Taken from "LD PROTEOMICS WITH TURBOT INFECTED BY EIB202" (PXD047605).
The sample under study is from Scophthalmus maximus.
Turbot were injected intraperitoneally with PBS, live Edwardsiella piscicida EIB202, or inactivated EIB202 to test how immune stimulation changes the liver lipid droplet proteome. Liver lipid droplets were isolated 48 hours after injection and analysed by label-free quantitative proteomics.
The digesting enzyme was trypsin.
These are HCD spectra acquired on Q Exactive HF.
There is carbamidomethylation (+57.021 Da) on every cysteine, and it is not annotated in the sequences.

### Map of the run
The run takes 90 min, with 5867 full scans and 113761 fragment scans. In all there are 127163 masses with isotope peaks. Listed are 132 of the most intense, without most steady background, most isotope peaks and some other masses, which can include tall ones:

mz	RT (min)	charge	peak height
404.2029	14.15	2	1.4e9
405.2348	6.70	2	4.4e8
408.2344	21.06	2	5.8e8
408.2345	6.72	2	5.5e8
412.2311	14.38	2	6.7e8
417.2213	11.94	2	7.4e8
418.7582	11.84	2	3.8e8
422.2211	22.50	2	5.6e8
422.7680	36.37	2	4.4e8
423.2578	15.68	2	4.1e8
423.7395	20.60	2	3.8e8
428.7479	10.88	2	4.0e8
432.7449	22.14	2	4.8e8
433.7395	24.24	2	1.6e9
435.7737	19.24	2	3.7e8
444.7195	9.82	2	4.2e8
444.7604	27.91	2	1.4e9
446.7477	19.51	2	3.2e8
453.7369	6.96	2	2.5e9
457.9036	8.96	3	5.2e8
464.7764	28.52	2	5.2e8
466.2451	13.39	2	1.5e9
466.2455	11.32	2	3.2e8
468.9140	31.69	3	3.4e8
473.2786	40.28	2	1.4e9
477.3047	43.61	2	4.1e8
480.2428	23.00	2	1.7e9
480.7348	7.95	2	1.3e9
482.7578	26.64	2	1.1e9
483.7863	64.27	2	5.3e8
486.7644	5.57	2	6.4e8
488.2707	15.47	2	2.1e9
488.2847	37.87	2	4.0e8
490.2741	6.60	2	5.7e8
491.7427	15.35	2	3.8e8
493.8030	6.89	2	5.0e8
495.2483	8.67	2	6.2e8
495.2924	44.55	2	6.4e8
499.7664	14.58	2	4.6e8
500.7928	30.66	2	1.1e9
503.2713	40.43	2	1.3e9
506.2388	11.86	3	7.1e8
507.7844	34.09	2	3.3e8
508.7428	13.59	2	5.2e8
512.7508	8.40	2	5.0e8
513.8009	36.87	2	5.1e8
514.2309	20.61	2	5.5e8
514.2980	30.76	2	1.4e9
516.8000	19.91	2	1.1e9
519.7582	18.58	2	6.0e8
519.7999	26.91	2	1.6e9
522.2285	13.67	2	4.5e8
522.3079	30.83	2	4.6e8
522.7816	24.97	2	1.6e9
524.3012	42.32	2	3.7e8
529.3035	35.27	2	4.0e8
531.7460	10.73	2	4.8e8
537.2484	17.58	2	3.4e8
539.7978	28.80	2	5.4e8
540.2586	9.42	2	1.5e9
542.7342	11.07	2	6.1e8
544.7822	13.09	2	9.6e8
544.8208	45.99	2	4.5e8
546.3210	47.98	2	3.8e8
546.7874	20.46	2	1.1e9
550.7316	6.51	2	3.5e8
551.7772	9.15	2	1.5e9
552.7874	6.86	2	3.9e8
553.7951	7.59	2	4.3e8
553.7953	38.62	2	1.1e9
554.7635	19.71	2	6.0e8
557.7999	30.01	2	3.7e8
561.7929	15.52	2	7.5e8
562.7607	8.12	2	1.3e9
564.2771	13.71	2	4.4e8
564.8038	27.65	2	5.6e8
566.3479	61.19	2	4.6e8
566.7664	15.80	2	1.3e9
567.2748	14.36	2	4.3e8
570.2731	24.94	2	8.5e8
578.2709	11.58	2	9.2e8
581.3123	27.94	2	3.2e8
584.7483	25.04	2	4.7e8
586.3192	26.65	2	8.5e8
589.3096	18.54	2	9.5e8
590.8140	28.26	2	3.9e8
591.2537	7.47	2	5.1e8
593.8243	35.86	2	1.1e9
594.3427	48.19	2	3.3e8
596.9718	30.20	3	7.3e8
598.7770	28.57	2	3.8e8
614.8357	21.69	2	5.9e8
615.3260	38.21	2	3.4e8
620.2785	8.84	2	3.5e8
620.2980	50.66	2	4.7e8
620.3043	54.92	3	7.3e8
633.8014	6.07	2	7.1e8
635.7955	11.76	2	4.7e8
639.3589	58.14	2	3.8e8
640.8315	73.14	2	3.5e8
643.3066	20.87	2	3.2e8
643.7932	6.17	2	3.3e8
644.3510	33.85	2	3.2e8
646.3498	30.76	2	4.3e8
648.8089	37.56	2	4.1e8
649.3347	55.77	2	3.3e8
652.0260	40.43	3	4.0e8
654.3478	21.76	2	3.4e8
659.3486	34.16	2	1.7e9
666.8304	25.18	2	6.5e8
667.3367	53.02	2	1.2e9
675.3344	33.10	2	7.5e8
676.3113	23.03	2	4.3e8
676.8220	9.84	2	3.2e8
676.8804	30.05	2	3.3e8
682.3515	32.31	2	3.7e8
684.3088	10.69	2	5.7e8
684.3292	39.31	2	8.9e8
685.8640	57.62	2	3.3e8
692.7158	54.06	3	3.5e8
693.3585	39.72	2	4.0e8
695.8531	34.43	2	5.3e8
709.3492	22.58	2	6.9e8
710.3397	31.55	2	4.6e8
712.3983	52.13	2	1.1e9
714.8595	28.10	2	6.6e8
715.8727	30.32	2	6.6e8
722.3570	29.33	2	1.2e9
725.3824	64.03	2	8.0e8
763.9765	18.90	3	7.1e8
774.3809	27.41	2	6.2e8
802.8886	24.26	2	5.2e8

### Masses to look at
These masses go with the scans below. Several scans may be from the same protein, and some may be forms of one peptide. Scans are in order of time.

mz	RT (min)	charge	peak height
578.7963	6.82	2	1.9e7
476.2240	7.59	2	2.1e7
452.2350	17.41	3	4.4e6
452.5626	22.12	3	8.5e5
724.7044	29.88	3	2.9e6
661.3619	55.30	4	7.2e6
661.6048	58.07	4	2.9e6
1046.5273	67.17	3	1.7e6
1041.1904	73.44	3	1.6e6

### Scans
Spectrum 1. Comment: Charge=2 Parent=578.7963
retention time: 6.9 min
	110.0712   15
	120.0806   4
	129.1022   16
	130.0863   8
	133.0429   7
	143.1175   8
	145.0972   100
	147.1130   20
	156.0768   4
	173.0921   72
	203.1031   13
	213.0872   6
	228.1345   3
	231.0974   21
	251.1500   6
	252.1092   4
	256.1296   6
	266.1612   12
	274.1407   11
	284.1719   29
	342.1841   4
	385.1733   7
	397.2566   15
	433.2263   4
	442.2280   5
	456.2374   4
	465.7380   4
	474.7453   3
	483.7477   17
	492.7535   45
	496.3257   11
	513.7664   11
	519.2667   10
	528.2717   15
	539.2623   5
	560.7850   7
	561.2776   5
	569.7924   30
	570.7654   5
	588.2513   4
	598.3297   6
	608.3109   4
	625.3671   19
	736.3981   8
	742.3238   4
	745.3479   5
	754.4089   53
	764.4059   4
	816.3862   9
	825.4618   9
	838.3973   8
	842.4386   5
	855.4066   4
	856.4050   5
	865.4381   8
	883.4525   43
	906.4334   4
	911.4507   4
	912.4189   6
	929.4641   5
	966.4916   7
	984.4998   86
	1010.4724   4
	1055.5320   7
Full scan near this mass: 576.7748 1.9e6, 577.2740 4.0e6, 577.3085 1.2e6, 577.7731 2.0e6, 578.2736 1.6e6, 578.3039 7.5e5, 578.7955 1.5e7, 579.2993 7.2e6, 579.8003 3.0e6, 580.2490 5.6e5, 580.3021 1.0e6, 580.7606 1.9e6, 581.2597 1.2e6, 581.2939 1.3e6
Shortlist:
* TATEEEVLHK [secure]
Protein: C-1-tetrahydrofolate synthase, cytoplasmic (F2P81_003666, A0A6A4TJ41)
Marked peaks: 110.0712 -> immonium H; 129.1022 -> y1-H2O; 130.0863 -> y1-NH3; 145.0972 -> a2; 147.1130 -> y1; 173.0921 -> b2; 203.1031 -> int(TE-CO); 213.0872 -> int(TE-H2O); 231.0974 -> int(TE); 251.1500 -> int(LH); 256.1296 -> b3-H2O; 266.1612 -> y2-H2O; 274.1407 -> b3; 284.1719 -> y2; 385.1733 -> b4-H2O; 397.2566 -> y3; 433.2263 -> y7-H2O++; 442.2280 -> y7++; 483.7477 -> y8-H2O++; 492.7535 -> y8++; 496.3257 -> y4; 519.2667 -> y9-H2O++; 528.2717 -> y9++; 569.7924 -> p-H2O++; 625.3671 -> y5; 736.3981 -> y6-H2O; 742.3238 -> b7-H2O; 754.4089 -> y6; 855.4066 -> b8-H2O; 865.4381 -> y7-H2O; 883.4525 -> y7; 966.4916 -> y8-H2O; 984.4998 -> y8; 1010.4724 -> b9; 1055.5320 -> y9

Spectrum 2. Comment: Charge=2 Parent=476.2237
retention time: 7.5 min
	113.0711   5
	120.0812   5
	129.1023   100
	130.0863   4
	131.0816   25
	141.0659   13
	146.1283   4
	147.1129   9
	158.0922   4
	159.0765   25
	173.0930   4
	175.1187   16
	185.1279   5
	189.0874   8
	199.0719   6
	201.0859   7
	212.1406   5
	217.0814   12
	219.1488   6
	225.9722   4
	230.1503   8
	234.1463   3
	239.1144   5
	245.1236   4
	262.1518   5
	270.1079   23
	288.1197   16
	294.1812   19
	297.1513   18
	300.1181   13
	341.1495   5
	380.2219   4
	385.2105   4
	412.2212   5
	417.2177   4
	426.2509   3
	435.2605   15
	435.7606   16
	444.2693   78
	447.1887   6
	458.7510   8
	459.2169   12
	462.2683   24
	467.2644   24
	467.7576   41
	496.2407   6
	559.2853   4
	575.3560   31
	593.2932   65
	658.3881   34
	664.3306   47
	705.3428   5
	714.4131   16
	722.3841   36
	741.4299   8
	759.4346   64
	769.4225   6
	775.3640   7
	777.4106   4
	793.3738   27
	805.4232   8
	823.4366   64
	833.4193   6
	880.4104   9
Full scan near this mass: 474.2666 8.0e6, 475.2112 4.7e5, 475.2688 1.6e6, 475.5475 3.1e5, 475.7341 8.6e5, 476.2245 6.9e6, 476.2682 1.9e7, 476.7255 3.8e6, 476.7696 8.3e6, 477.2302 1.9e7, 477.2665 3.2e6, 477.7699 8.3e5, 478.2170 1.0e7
Shortlist:
* ASEAPSDFK [secure]
Protein: a variant or close relative of C-1-tetrahydrofolate synthase, cytoplasmic (F2P81_003666, A0A6A4TJ41)
Marked peaks: 120.0812 -> immonium F; 129.1023 -> y1-H2O; 130.0863 -> y1-NH3; 131.0816 -> a2; 141.0659 -> b2-H2O; 147.1129 -> y1; 159.0765 -> b2; 270.1079 -> b3-H2O; 288.1197 -> b3; 294.1812 -> y2; 297.1513 -> y5++; 300.1181 -> int(PSD); 341.1495 -> b4-H2O; 447.1887 -> int(PSDF); 496.2407 -> y4; 593.2932 -> y5; 664.3306 -> y6; 775.3640 -> y7-H2O; 793.3738 -> y7; 880.4104 -> y8

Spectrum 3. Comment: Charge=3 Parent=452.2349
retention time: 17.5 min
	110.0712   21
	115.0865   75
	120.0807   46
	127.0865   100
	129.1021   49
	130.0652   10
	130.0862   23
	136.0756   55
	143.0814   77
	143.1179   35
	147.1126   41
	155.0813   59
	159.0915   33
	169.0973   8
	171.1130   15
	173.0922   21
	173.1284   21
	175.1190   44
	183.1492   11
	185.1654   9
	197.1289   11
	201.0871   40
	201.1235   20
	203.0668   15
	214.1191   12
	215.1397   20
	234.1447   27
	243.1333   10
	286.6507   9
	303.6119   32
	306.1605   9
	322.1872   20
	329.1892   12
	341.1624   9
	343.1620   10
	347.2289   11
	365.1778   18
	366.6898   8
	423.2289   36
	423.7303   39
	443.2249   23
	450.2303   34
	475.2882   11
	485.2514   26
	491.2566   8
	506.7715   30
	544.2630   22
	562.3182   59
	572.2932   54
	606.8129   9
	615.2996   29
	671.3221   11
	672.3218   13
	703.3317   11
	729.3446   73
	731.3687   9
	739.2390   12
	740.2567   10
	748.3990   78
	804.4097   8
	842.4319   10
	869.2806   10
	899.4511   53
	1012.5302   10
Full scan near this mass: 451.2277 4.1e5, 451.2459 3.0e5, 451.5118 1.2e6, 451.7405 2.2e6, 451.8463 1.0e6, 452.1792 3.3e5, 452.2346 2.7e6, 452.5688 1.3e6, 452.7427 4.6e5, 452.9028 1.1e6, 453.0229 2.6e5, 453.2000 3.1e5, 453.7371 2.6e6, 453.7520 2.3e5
Shortlist:
* AAAEIGINATHMR [secure]
Protein: C-1-tetrahydrofolate synthase, cytoplasmic (F2P81_003666, A0A6A4TJ41)
Marked peaks: 110.0712 -> immonium H; 115.0865 -> a2; 143.0814 -> b2; 175.1190 -> y1; 214.1191 -> b3; 306.1605 -> y2; 343.1620 -> b4; 365.1778 -> y6++; 450.2303 -> y8++; 506.7715 -> y9++; 544.2630 -> y4; 606.8129 -> y11++; 615.2996 -> y5; 729.3446 -> y6; 842.4319 -> y7; 899.4511 -> y8; 1012.5302 -> y9
Probably co-isolated: GPWSQLSK [z=2] - 147.1126 -> y1; 155.0813 -> b2; 234.1447 -> y2; 341.1624 -> b3; 347.2289 -> y3; 475.2882 -> y4; 562.3182 -> y5; 748.3990 -> y6

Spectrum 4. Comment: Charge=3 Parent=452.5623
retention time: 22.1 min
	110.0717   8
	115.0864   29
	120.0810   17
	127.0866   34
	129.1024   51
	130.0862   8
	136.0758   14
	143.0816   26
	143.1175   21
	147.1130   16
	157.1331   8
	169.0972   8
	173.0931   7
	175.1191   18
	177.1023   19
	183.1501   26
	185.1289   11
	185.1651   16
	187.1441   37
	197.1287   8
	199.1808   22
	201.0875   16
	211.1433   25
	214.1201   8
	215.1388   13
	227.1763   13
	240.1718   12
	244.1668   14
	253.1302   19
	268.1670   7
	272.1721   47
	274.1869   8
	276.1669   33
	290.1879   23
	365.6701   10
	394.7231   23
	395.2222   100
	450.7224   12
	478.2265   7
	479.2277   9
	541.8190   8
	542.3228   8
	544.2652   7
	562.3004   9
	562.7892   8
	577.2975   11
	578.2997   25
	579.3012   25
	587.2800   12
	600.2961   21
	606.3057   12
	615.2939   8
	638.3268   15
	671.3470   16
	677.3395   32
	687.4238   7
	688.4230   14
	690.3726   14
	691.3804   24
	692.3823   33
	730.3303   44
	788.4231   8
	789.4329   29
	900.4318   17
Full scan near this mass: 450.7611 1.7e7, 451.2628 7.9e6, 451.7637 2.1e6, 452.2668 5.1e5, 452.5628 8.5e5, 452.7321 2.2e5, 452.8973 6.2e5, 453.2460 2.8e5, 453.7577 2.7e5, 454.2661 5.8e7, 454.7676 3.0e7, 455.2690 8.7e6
Against scan 3, the neutral mass is about 0.98 Da heavier. Shared peaks include that scan's b2, b3, y1 and y4. Moved by the same mass, divided by the ion's charge: scan 3's y6 to 730.3303, y6++ to 365.6701, y8 to 900.4318, y8++ to 450.7224.
Shortlist:
* AAAEIGIN(+0.98)ATHMR [favoured]
Protein: C-1-tetrahydrofolate synthase, cytoplasmic (F2P81_003666, A0A6A4TJ41), if the peptide is right
Marked peaks: 110.0717 -> immonium H; 115.0864 -> a2; 143.0816 -> b2; 175.1191 -> y1; 214.1201 -> b3; 365.6701 -> y6++; 450.7224 -> y8++; 544.2652 -> y4; 730.3303 -> y6; 900.4318 -> y8

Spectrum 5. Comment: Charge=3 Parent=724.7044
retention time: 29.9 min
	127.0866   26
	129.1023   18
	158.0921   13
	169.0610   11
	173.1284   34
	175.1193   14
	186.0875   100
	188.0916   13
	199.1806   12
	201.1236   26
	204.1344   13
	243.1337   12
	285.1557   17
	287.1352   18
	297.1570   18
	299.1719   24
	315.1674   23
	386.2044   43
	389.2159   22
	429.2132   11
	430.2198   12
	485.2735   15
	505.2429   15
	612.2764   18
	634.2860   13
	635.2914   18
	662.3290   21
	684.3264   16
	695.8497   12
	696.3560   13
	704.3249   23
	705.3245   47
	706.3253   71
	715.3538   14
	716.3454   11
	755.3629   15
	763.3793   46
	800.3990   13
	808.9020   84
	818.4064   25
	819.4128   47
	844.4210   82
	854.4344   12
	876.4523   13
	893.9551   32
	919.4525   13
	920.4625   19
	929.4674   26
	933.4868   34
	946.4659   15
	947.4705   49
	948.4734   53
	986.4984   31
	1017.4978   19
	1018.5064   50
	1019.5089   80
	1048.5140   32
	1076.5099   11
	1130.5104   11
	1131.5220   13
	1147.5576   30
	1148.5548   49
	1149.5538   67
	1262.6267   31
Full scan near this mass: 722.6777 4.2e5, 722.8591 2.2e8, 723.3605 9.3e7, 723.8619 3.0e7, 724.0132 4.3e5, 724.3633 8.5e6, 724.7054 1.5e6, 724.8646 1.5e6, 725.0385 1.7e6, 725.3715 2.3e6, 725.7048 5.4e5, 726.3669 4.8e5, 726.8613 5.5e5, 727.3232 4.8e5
Shortlist:
* VTNAVAPEKDVDGLTCINAGK [secure]
Protein: C-1-tetrahydrofolate synthase, cytoplasmic (F2P81_003666, A0A6A4TJ41)
Marked peaks: 129.1023 -> y1-H2O; 158.0921 -> int(NA-CO); 173.1284 -> a2; 186.0875 -> int(NA); 201.1236 -> b2; 204.1344 -> y2; 285.1557 -> int(NAV); 287.1352 -> int(TNA); 297.1570 -> b3-H2O; 299.1719 -> int(INA); 315.1674 -> b3; 386.2044 -> b4; 389.2159 -> y4; 430.2198 -> y8-NH3++; 485.2735 -> b5; 662.3290 -> y6; 695.8497 -> y13++; 696.3560 -> b14-H2O++; 763.3793 -> y7; 800.3990 -> y15-NH3++; 808.9020 -> y15++; 844.4210 -> y16++; 876.4523 -> y8; 893.9551 -> y17++; 920.4625 -> y18-H2O++; 929.4674 -> y18++; 933.4868 -> y9; 986.4984 -> y19++; 1048.5140 -> y10

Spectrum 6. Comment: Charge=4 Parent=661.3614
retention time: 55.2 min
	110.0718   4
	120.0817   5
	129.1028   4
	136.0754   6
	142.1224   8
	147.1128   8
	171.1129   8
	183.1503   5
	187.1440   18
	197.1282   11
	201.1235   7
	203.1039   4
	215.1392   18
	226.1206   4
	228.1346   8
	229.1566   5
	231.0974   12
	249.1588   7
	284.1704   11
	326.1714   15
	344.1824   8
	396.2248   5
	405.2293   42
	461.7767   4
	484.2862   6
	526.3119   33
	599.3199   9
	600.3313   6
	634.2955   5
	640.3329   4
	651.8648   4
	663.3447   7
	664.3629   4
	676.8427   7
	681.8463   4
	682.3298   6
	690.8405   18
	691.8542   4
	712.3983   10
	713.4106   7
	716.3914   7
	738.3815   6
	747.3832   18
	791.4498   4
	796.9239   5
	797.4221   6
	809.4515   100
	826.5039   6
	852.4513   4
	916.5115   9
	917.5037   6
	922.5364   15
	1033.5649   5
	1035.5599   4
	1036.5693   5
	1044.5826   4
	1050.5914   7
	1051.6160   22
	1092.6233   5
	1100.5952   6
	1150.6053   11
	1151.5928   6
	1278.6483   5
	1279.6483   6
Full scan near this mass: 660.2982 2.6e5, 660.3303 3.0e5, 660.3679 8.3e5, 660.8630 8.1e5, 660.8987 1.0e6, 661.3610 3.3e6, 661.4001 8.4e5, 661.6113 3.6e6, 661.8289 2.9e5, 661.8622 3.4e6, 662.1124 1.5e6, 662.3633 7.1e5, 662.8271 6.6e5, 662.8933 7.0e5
Shortlist:
* ITEVNENSSVHGLIVQLPLDSIHK [secure]
Protein: C-1-tetrahydrofolate synthase, cytoplasmic (F2P81_003666, A0A6A4TJ41)
Marked peaks: 110.0718 -> immonium H; 129.1028 -> y1-H2O; 147.1128 -> y1; 171.1129 -> int(GL); 187.1440 -> a2; 197.1282 -> b2-H2O; 201.1235 -> int(SI); 203.1039 -> int(TE-CO); 215.1392 -> b2; 228.1346 -> int(VQ); 231.0974 -> int(TE); 284.1704 -> y2; 326.1714 -> b3-H2O; 344.1824 -> b3; 396.2248 -> y7-H2O++; 405.2293 -> y7++; 461.7767 -> y8++; 484.2862 -> y4; 599.3199 -> y5; 634.2955 -> b12++; 663.3447 -> int(PLDSIH); 681.8463 -> b13-H2O++; 682.3298 -> b13-NH3++; 690.8405 -> b13++; 712.3983 -> y6; 738.3815 -> b14-H2O++; 747.3832 -> b14++; 791.4498 -> y7-H2O; 796.9239 -> b15++; 797.4221 -> b15++ 13C; 809.4515 -> y7; 917.5037 -> b17++; 922.5364 -> y8; 1033.5649 -> y9-NH3; 1050.5914 -> y9; 1100.5952 -> y20++

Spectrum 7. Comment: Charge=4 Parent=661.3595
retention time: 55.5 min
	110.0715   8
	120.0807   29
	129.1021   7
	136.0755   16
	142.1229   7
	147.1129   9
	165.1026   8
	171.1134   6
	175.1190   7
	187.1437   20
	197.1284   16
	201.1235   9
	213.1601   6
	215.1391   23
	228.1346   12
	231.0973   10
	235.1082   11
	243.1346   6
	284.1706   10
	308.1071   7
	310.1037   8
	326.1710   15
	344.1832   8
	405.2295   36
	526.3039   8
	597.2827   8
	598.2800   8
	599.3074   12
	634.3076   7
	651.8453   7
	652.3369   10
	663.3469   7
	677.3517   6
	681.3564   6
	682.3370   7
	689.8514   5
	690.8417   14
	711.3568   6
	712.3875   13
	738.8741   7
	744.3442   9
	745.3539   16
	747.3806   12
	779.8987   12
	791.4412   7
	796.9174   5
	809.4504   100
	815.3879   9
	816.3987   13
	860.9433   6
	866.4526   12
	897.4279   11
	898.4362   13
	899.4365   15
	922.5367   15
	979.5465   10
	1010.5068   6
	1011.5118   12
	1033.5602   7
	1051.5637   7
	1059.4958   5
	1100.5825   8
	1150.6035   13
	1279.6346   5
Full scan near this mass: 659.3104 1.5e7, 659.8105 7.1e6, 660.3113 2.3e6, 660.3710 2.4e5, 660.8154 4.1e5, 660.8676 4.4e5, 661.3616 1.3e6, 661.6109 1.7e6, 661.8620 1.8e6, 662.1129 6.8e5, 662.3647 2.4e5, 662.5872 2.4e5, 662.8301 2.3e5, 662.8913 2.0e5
Same precursor as scan 6 and at about the same time. The peaks in common include scan 6's y1, y2, y5, y6, y7, y7++, y8 and y20++.
Shortlist:
* ITEVNENSSVHGLIVQLPLDSIHK [secure]
Protein: C-1-tetrahydrofolate synthase, cytoplasmic (F2P81_003666, A0A6A4TJ41)
Marked peaks: 110.0715 -> immonium H; 129.1021 -> y1-H2O; 147.1129 -> y1; 171.1134 -> int(GL); 187.1437 -> a2; 197.1284 -> b2-H2O; 201.1235 -> int(SI); 213.1601 -> int(IV); 215.1391 -> b2; 228.1346 -> int(VQ); 231.0973 -> int(TE); 284.1706 -> y2; 326.1710 -> b3-H2O; 344.1832 -> b3; 405.2295 -> y7++; 597.2827 -> b11-NH3++; 599.3074 -> y5; 634.3076 -> b12++; 663.3469 -> int(PLDSIH); 682.3370 -> b13-NH3++; 690.8417 -> b13++; 712.3875 -> y6; 738.8741 -> b14-NH3++; 747.3806 -> b14++; 791.4412 -> y7-H2O; 796.9174 -> b15++; 809.4504 -> y7; 860.9433 -> b16++; 922.5367 -> y8; 1033.5602 -> y9-NH3; 1100.5825 -> y20++

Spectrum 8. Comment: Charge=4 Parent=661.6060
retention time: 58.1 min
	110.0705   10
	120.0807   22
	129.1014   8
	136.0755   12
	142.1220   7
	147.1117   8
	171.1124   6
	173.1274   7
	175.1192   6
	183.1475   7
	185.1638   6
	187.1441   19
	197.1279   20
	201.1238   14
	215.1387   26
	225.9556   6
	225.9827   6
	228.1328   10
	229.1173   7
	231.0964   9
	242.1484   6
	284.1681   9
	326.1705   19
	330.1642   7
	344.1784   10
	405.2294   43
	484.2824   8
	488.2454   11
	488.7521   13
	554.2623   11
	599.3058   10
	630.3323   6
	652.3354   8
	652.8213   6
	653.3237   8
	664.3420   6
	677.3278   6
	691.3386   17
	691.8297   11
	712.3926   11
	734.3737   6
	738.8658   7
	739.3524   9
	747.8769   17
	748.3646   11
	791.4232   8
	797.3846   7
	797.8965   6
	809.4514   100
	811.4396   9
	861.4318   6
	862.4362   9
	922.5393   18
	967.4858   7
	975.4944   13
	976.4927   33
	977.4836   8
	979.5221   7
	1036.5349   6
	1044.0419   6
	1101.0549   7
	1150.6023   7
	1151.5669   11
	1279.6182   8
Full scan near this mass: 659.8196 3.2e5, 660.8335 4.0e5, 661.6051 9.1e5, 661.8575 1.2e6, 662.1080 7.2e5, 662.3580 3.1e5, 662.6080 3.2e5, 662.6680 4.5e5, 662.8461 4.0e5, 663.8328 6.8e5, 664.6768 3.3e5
Compared with scan 6, the neutral mass is about 0.98 Da heavier. Recurring here: that scan's y1, y2, y4, y5, y6, y7, y7++ and y8. Shifted by that mass, divided by the ion's charge: scan 6's b13++ to 691.3386, b14++ to 747.8769.
Shortlist:
* ITEVNEN(+0.98)SSVHGLIVQLPLDSIHK [favoured]
* ITEVN(+0.98)ENSSVHGLIVQLPLDSIHK [outside chance]
Protein: C-1-tetrahydrofolate synthase, cytoplasmic (F2P81_003666, A0A6A4TJ41)
Marked peaks (top candidate): 110.0705 -> immonium H; 129.1014 -> y1-H2O; 147.1117 -> y1; 171.1124 -> int(GL); 173.1274 -> int(SI-CO); 187.1441 -> a2; 197.1279 -> b2-H2O; 201.1238 -> int(SI); 215.1387 -> b2; 228.1328 -> int(VQ); 229.1173 -> int(EV); 231.0964 -> int(TE); 242.1484 -> int(QL); 284.1681 -> y2; 326.1705 -> b3-H2O; 330.1642 -> int(TEV); 344.1784 -> b3; 405.2294 -> y7++; 484.2824 -> y4; 599.3058 -> y5; 691.3386 -> b13++; 712.3926 -> y6; 734.3737 -> y20+++; 738.8658 -> b14-H2O++; 739.3524 -> b14-NH3++; 747.8769 -> b14++; 791.4232 -> y7-H2O; 809.4514 -> y7; 861.4318 -> b16++; 922.5393 -> y8; 979.5221 -> y18++; 1044.0419 -> y19++; 1101.0549 -> y20++; 1150.6023 -> y21++

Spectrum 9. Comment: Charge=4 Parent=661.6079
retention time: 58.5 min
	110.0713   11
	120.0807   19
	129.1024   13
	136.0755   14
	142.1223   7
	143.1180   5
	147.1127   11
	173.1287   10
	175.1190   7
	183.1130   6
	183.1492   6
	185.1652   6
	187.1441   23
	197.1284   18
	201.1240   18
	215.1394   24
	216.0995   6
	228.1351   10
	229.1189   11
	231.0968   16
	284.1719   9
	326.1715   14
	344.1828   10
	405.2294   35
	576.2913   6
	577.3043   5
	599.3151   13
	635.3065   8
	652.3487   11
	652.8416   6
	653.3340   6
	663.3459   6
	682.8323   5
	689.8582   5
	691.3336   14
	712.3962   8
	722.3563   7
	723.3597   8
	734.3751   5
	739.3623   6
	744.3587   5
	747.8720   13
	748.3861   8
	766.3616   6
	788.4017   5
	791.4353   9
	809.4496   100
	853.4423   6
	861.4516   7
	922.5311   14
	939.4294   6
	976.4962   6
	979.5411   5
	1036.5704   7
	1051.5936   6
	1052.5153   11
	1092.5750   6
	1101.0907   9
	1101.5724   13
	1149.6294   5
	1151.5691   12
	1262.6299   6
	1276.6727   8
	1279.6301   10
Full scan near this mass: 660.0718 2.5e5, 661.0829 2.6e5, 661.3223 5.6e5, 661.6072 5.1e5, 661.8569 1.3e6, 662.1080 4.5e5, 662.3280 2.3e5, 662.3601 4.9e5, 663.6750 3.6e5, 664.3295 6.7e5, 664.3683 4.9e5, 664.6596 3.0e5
Compared with scan 6, this peptide measures about 0.99 Da heavier. Shared peaks include that scan's b3, y1, y2, y5, y6, y7, y7++ and y8. Shifted by that mass, divided by the ion's charge: that scan's b13++ to 691.3336, b14++ to 747.8720, y20++ to 1101.0907.
Shortlist:
* ITEVNEN(+0.98)SSVHGLIVQLPLDSIHK [favoured]
* ITEVN(+0.98)ENSSVHGLIVQLPLDSIHK [outside chance]
Protein: C-1-tetrahydrofolate synthase, cytoplasmic (F2P81_003666, A0A6A4TJ41)
Marked peaks (top candidate): 110.0713 -> immonium H; 129.1024 -> y1-H2O; 147.1127 -> y1; 173.1287 -> int(SI-CO); 183.1130 -> int(SI-H2O); 187.1441 -> a2; 197.1284 -> b2-H2O; 201.1240 -> int(SI); 215.1394 -> b2; 228.1351 -> int(VQ); 229.1189 -> int(EV); 231.0968 -> int(TE); 284.1719 -> y2; 326.1715 -> b3-H2O; 344.1828 -> b3; 405.2294 -> y7++; 599.3151 -> y5; 663.3459 -> int(PLDSIH); 691.3336 -> b13++; 712.3962 -> y6; 739.3623 -> b14-NH3++; 747.8720 -> b14++; 788.4017 -> b15-H2O++; 791.4353 -> y7-H2O; 809.4496 -> y7; 861.4516 -> b16++; 922.5311 -> y8; 979.5411 -> y18++; 1092.5750 -> y20-NH3++; 1101.0907 -> y20++

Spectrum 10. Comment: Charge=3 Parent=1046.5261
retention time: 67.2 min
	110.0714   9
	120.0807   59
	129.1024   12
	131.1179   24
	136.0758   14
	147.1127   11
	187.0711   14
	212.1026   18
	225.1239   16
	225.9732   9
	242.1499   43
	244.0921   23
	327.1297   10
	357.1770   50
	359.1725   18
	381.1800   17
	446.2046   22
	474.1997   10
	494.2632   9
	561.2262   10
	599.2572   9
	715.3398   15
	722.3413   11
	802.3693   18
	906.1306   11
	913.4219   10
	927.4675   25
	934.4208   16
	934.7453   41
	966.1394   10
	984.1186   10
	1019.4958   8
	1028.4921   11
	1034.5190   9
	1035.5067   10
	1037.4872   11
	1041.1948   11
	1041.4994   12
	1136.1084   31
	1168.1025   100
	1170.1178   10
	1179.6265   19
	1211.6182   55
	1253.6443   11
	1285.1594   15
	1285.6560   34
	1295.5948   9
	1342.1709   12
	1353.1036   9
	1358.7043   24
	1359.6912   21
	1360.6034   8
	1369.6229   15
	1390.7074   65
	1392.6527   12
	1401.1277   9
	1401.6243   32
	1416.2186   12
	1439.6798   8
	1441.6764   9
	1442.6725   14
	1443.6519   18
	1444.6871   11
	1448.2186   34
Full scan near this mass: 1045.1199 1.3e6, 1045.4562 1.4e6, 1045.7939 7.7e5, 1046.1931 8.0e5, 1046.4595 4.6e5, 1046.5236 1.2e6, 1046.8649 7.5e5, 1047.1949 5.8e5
Shortlist:
* LQDPNFSPGLVVLQVGDRDDSNLYISM(+15.99)K selected as M+1 [probable]
Protein: C-1-tetrahydrofolate synthase, cytoplasmic (F2P81_003666, A0A6A4TJ41)
Marked peaks: 120.0807 -> immonium F; 129.1024 -> y1-H2O; 136.0758 -> immonium Y; 147.1127 -> y1; 212.1026 -> int(PN); 225.1239 -> b2-NH3; 242.1499 -> b2; 244.0921 -> int(QD); 327.1297 -> int(DPN); 357.1770 -> b3; 359.1725 -> int(PNF); 381.1800 -> y3; 446.2046 -> int(PNFS); 474.1997 -> int(DPNF); 494.2632 -> y4; 715.3398 -> b6; 802.3693 -> b7; 927.4675 -> y25+++; 1034.5190 -> y18++; 1136.1084 -> y21-CH4SO++; 1168.1025 -> y21++; 1211.6182 -> y22++; 1285.1594 -> y23++; 1285.6560 -> y23++ 13C; 1342.1709 -> y24++; 1358.7043 -> y25-CH4SO++; 1390.7074 -> y25++; 1416.2186 -> y26-CH4SO++; 1448.2186 -> y26++

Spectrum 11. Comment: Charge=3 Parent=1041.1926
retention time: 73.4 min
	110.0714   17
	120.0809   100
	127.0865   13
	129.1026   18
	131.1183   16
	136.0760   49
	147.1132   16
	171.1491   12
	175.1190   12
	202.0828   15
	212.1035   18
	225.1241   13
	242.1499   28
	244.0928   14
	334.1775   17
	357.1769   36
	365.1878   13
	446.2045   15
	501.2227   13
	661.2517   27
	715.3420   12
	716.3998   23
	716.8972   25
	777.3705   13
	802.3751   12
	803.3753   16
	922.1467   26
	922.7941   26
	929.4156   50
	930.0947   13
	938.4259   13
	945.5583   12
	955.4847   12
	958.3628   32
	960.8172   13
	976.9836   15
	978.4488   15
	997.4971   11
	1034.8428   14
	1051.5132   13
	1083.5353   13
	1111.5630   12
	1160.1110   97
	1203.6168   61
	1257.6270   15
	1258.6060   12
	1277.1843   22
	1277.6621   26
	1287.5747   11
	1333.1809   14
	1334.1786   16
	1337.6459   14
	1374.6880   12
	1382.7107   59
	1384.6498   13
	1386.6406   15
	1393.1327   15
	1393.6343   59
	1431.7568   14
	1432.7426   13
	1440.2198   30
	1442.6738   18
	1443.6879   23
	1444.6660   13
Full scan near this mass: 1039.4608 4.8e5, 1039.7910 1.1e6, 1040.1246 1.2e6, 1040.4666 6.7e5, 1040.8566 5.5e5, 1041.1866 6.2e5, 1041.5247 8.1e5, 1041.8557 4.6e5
Shortlist:
* LQDPNFSPGLVVLQVGDRDDSNLYISMK selected as M+1 [probable]
Protein: C-1-tetrahydrofolate synthase, cytoplasmic (F2P81_003666, A0A6A4TJ41)
Marked peaks: 120.0809 -> immonium F; 129.1026 -> y1-H2O; 136.0760 -> immonium Y; 147.1132 -> y1; 202.0828 -> int(SN); 212.1035 -> int(PN); 225.1241 -> b2-NH3; 242.1499 -> b2; 244.0928 -> int(QD); 357.1769 -> b3; 365.1878 -> y3; 446.2045 -> int(PNFS); 715.3420 -> b6; 802.3751 -> b7; 803.3753 -> b7 13C; 938.4259 -> b9-H2O; 955.4847 -> y8; 976.9836 -> y17++; 1034.8428 -> p-H2O+++; 1051.5132 -> b10-H2O; 1083.5353 -> b20++; 1111.5630 -> y20++; 1160.1110 -> y21++; 1203.6168 -> y22++; 1334.1786 -> y24++; 1382.7107 -> y25++; 1440.2198 -> y26++

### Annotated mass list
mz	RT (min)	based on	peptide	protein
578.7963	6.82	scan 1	TATEEEVLHK	C-1-tetrahydrofolate synthase, cytoplasmic (A0A6A4TJ41)
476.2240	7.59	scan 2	ASEAPSDFK	a variant or close relative of C-1-tetrahydrofolate synthase, cytoplasmic (A0A6A4TJ41)
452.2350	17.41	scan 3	AAAEIGINATHMR	C-1-tetrahydrofolate synthase, cytoplasmic (A0A6A4TJ41)
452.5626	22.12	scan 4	AAAEIGIN(+0.98)ATHMR (uncertain)	C-1-tetrahydrofolate synthase, cytoplasmic (A0A6A4TJ41), if the peptide is right
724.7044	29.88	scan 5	VTNAVAPEKDVDGLTCINAGK	C-1-tetrahydrofolate synthase, cytoplasmic (A0A6A4TJ41)
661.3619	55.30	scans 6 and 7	ITEVNENSSVHGLIVQLPLDSIHK	C-1-tetrahydrofolate synthase, cytoplasmic (A0A6A4TJ41)
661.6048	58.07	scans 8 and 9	ITEVNEN(+0.98)SSVHGLIVQLPLDSIHK (site uncertain)	C-1-tetrahydrofolate synthase, cytoplasmic (A0A6A4TJ41)
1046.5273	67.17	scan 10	LQDPNFSPGLVVLQVGDRDDSNLYISM(+15.99)K selected as M+1	C-1-tetrahydrofolate synthase, cytoplasmic (A0A6A4TJ41)
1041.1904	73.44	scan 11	LQDPNFSPGLVVLQVGDRDDSNLYISMK selected as M+1	C-1-tetrahydrofolate synthase, cytoplasmic (A0A6A4TJ41)

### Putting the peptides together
- Scans 1, 2, 3, 5, 6, 7, 8, 9, 10 and 11: 6 peptides of C-1-tetrahydrofolate synthase, cytoplasmic (F2P81_003666, A0A6A4TJ41) or of its close relatives. Scan 4 may belong here too.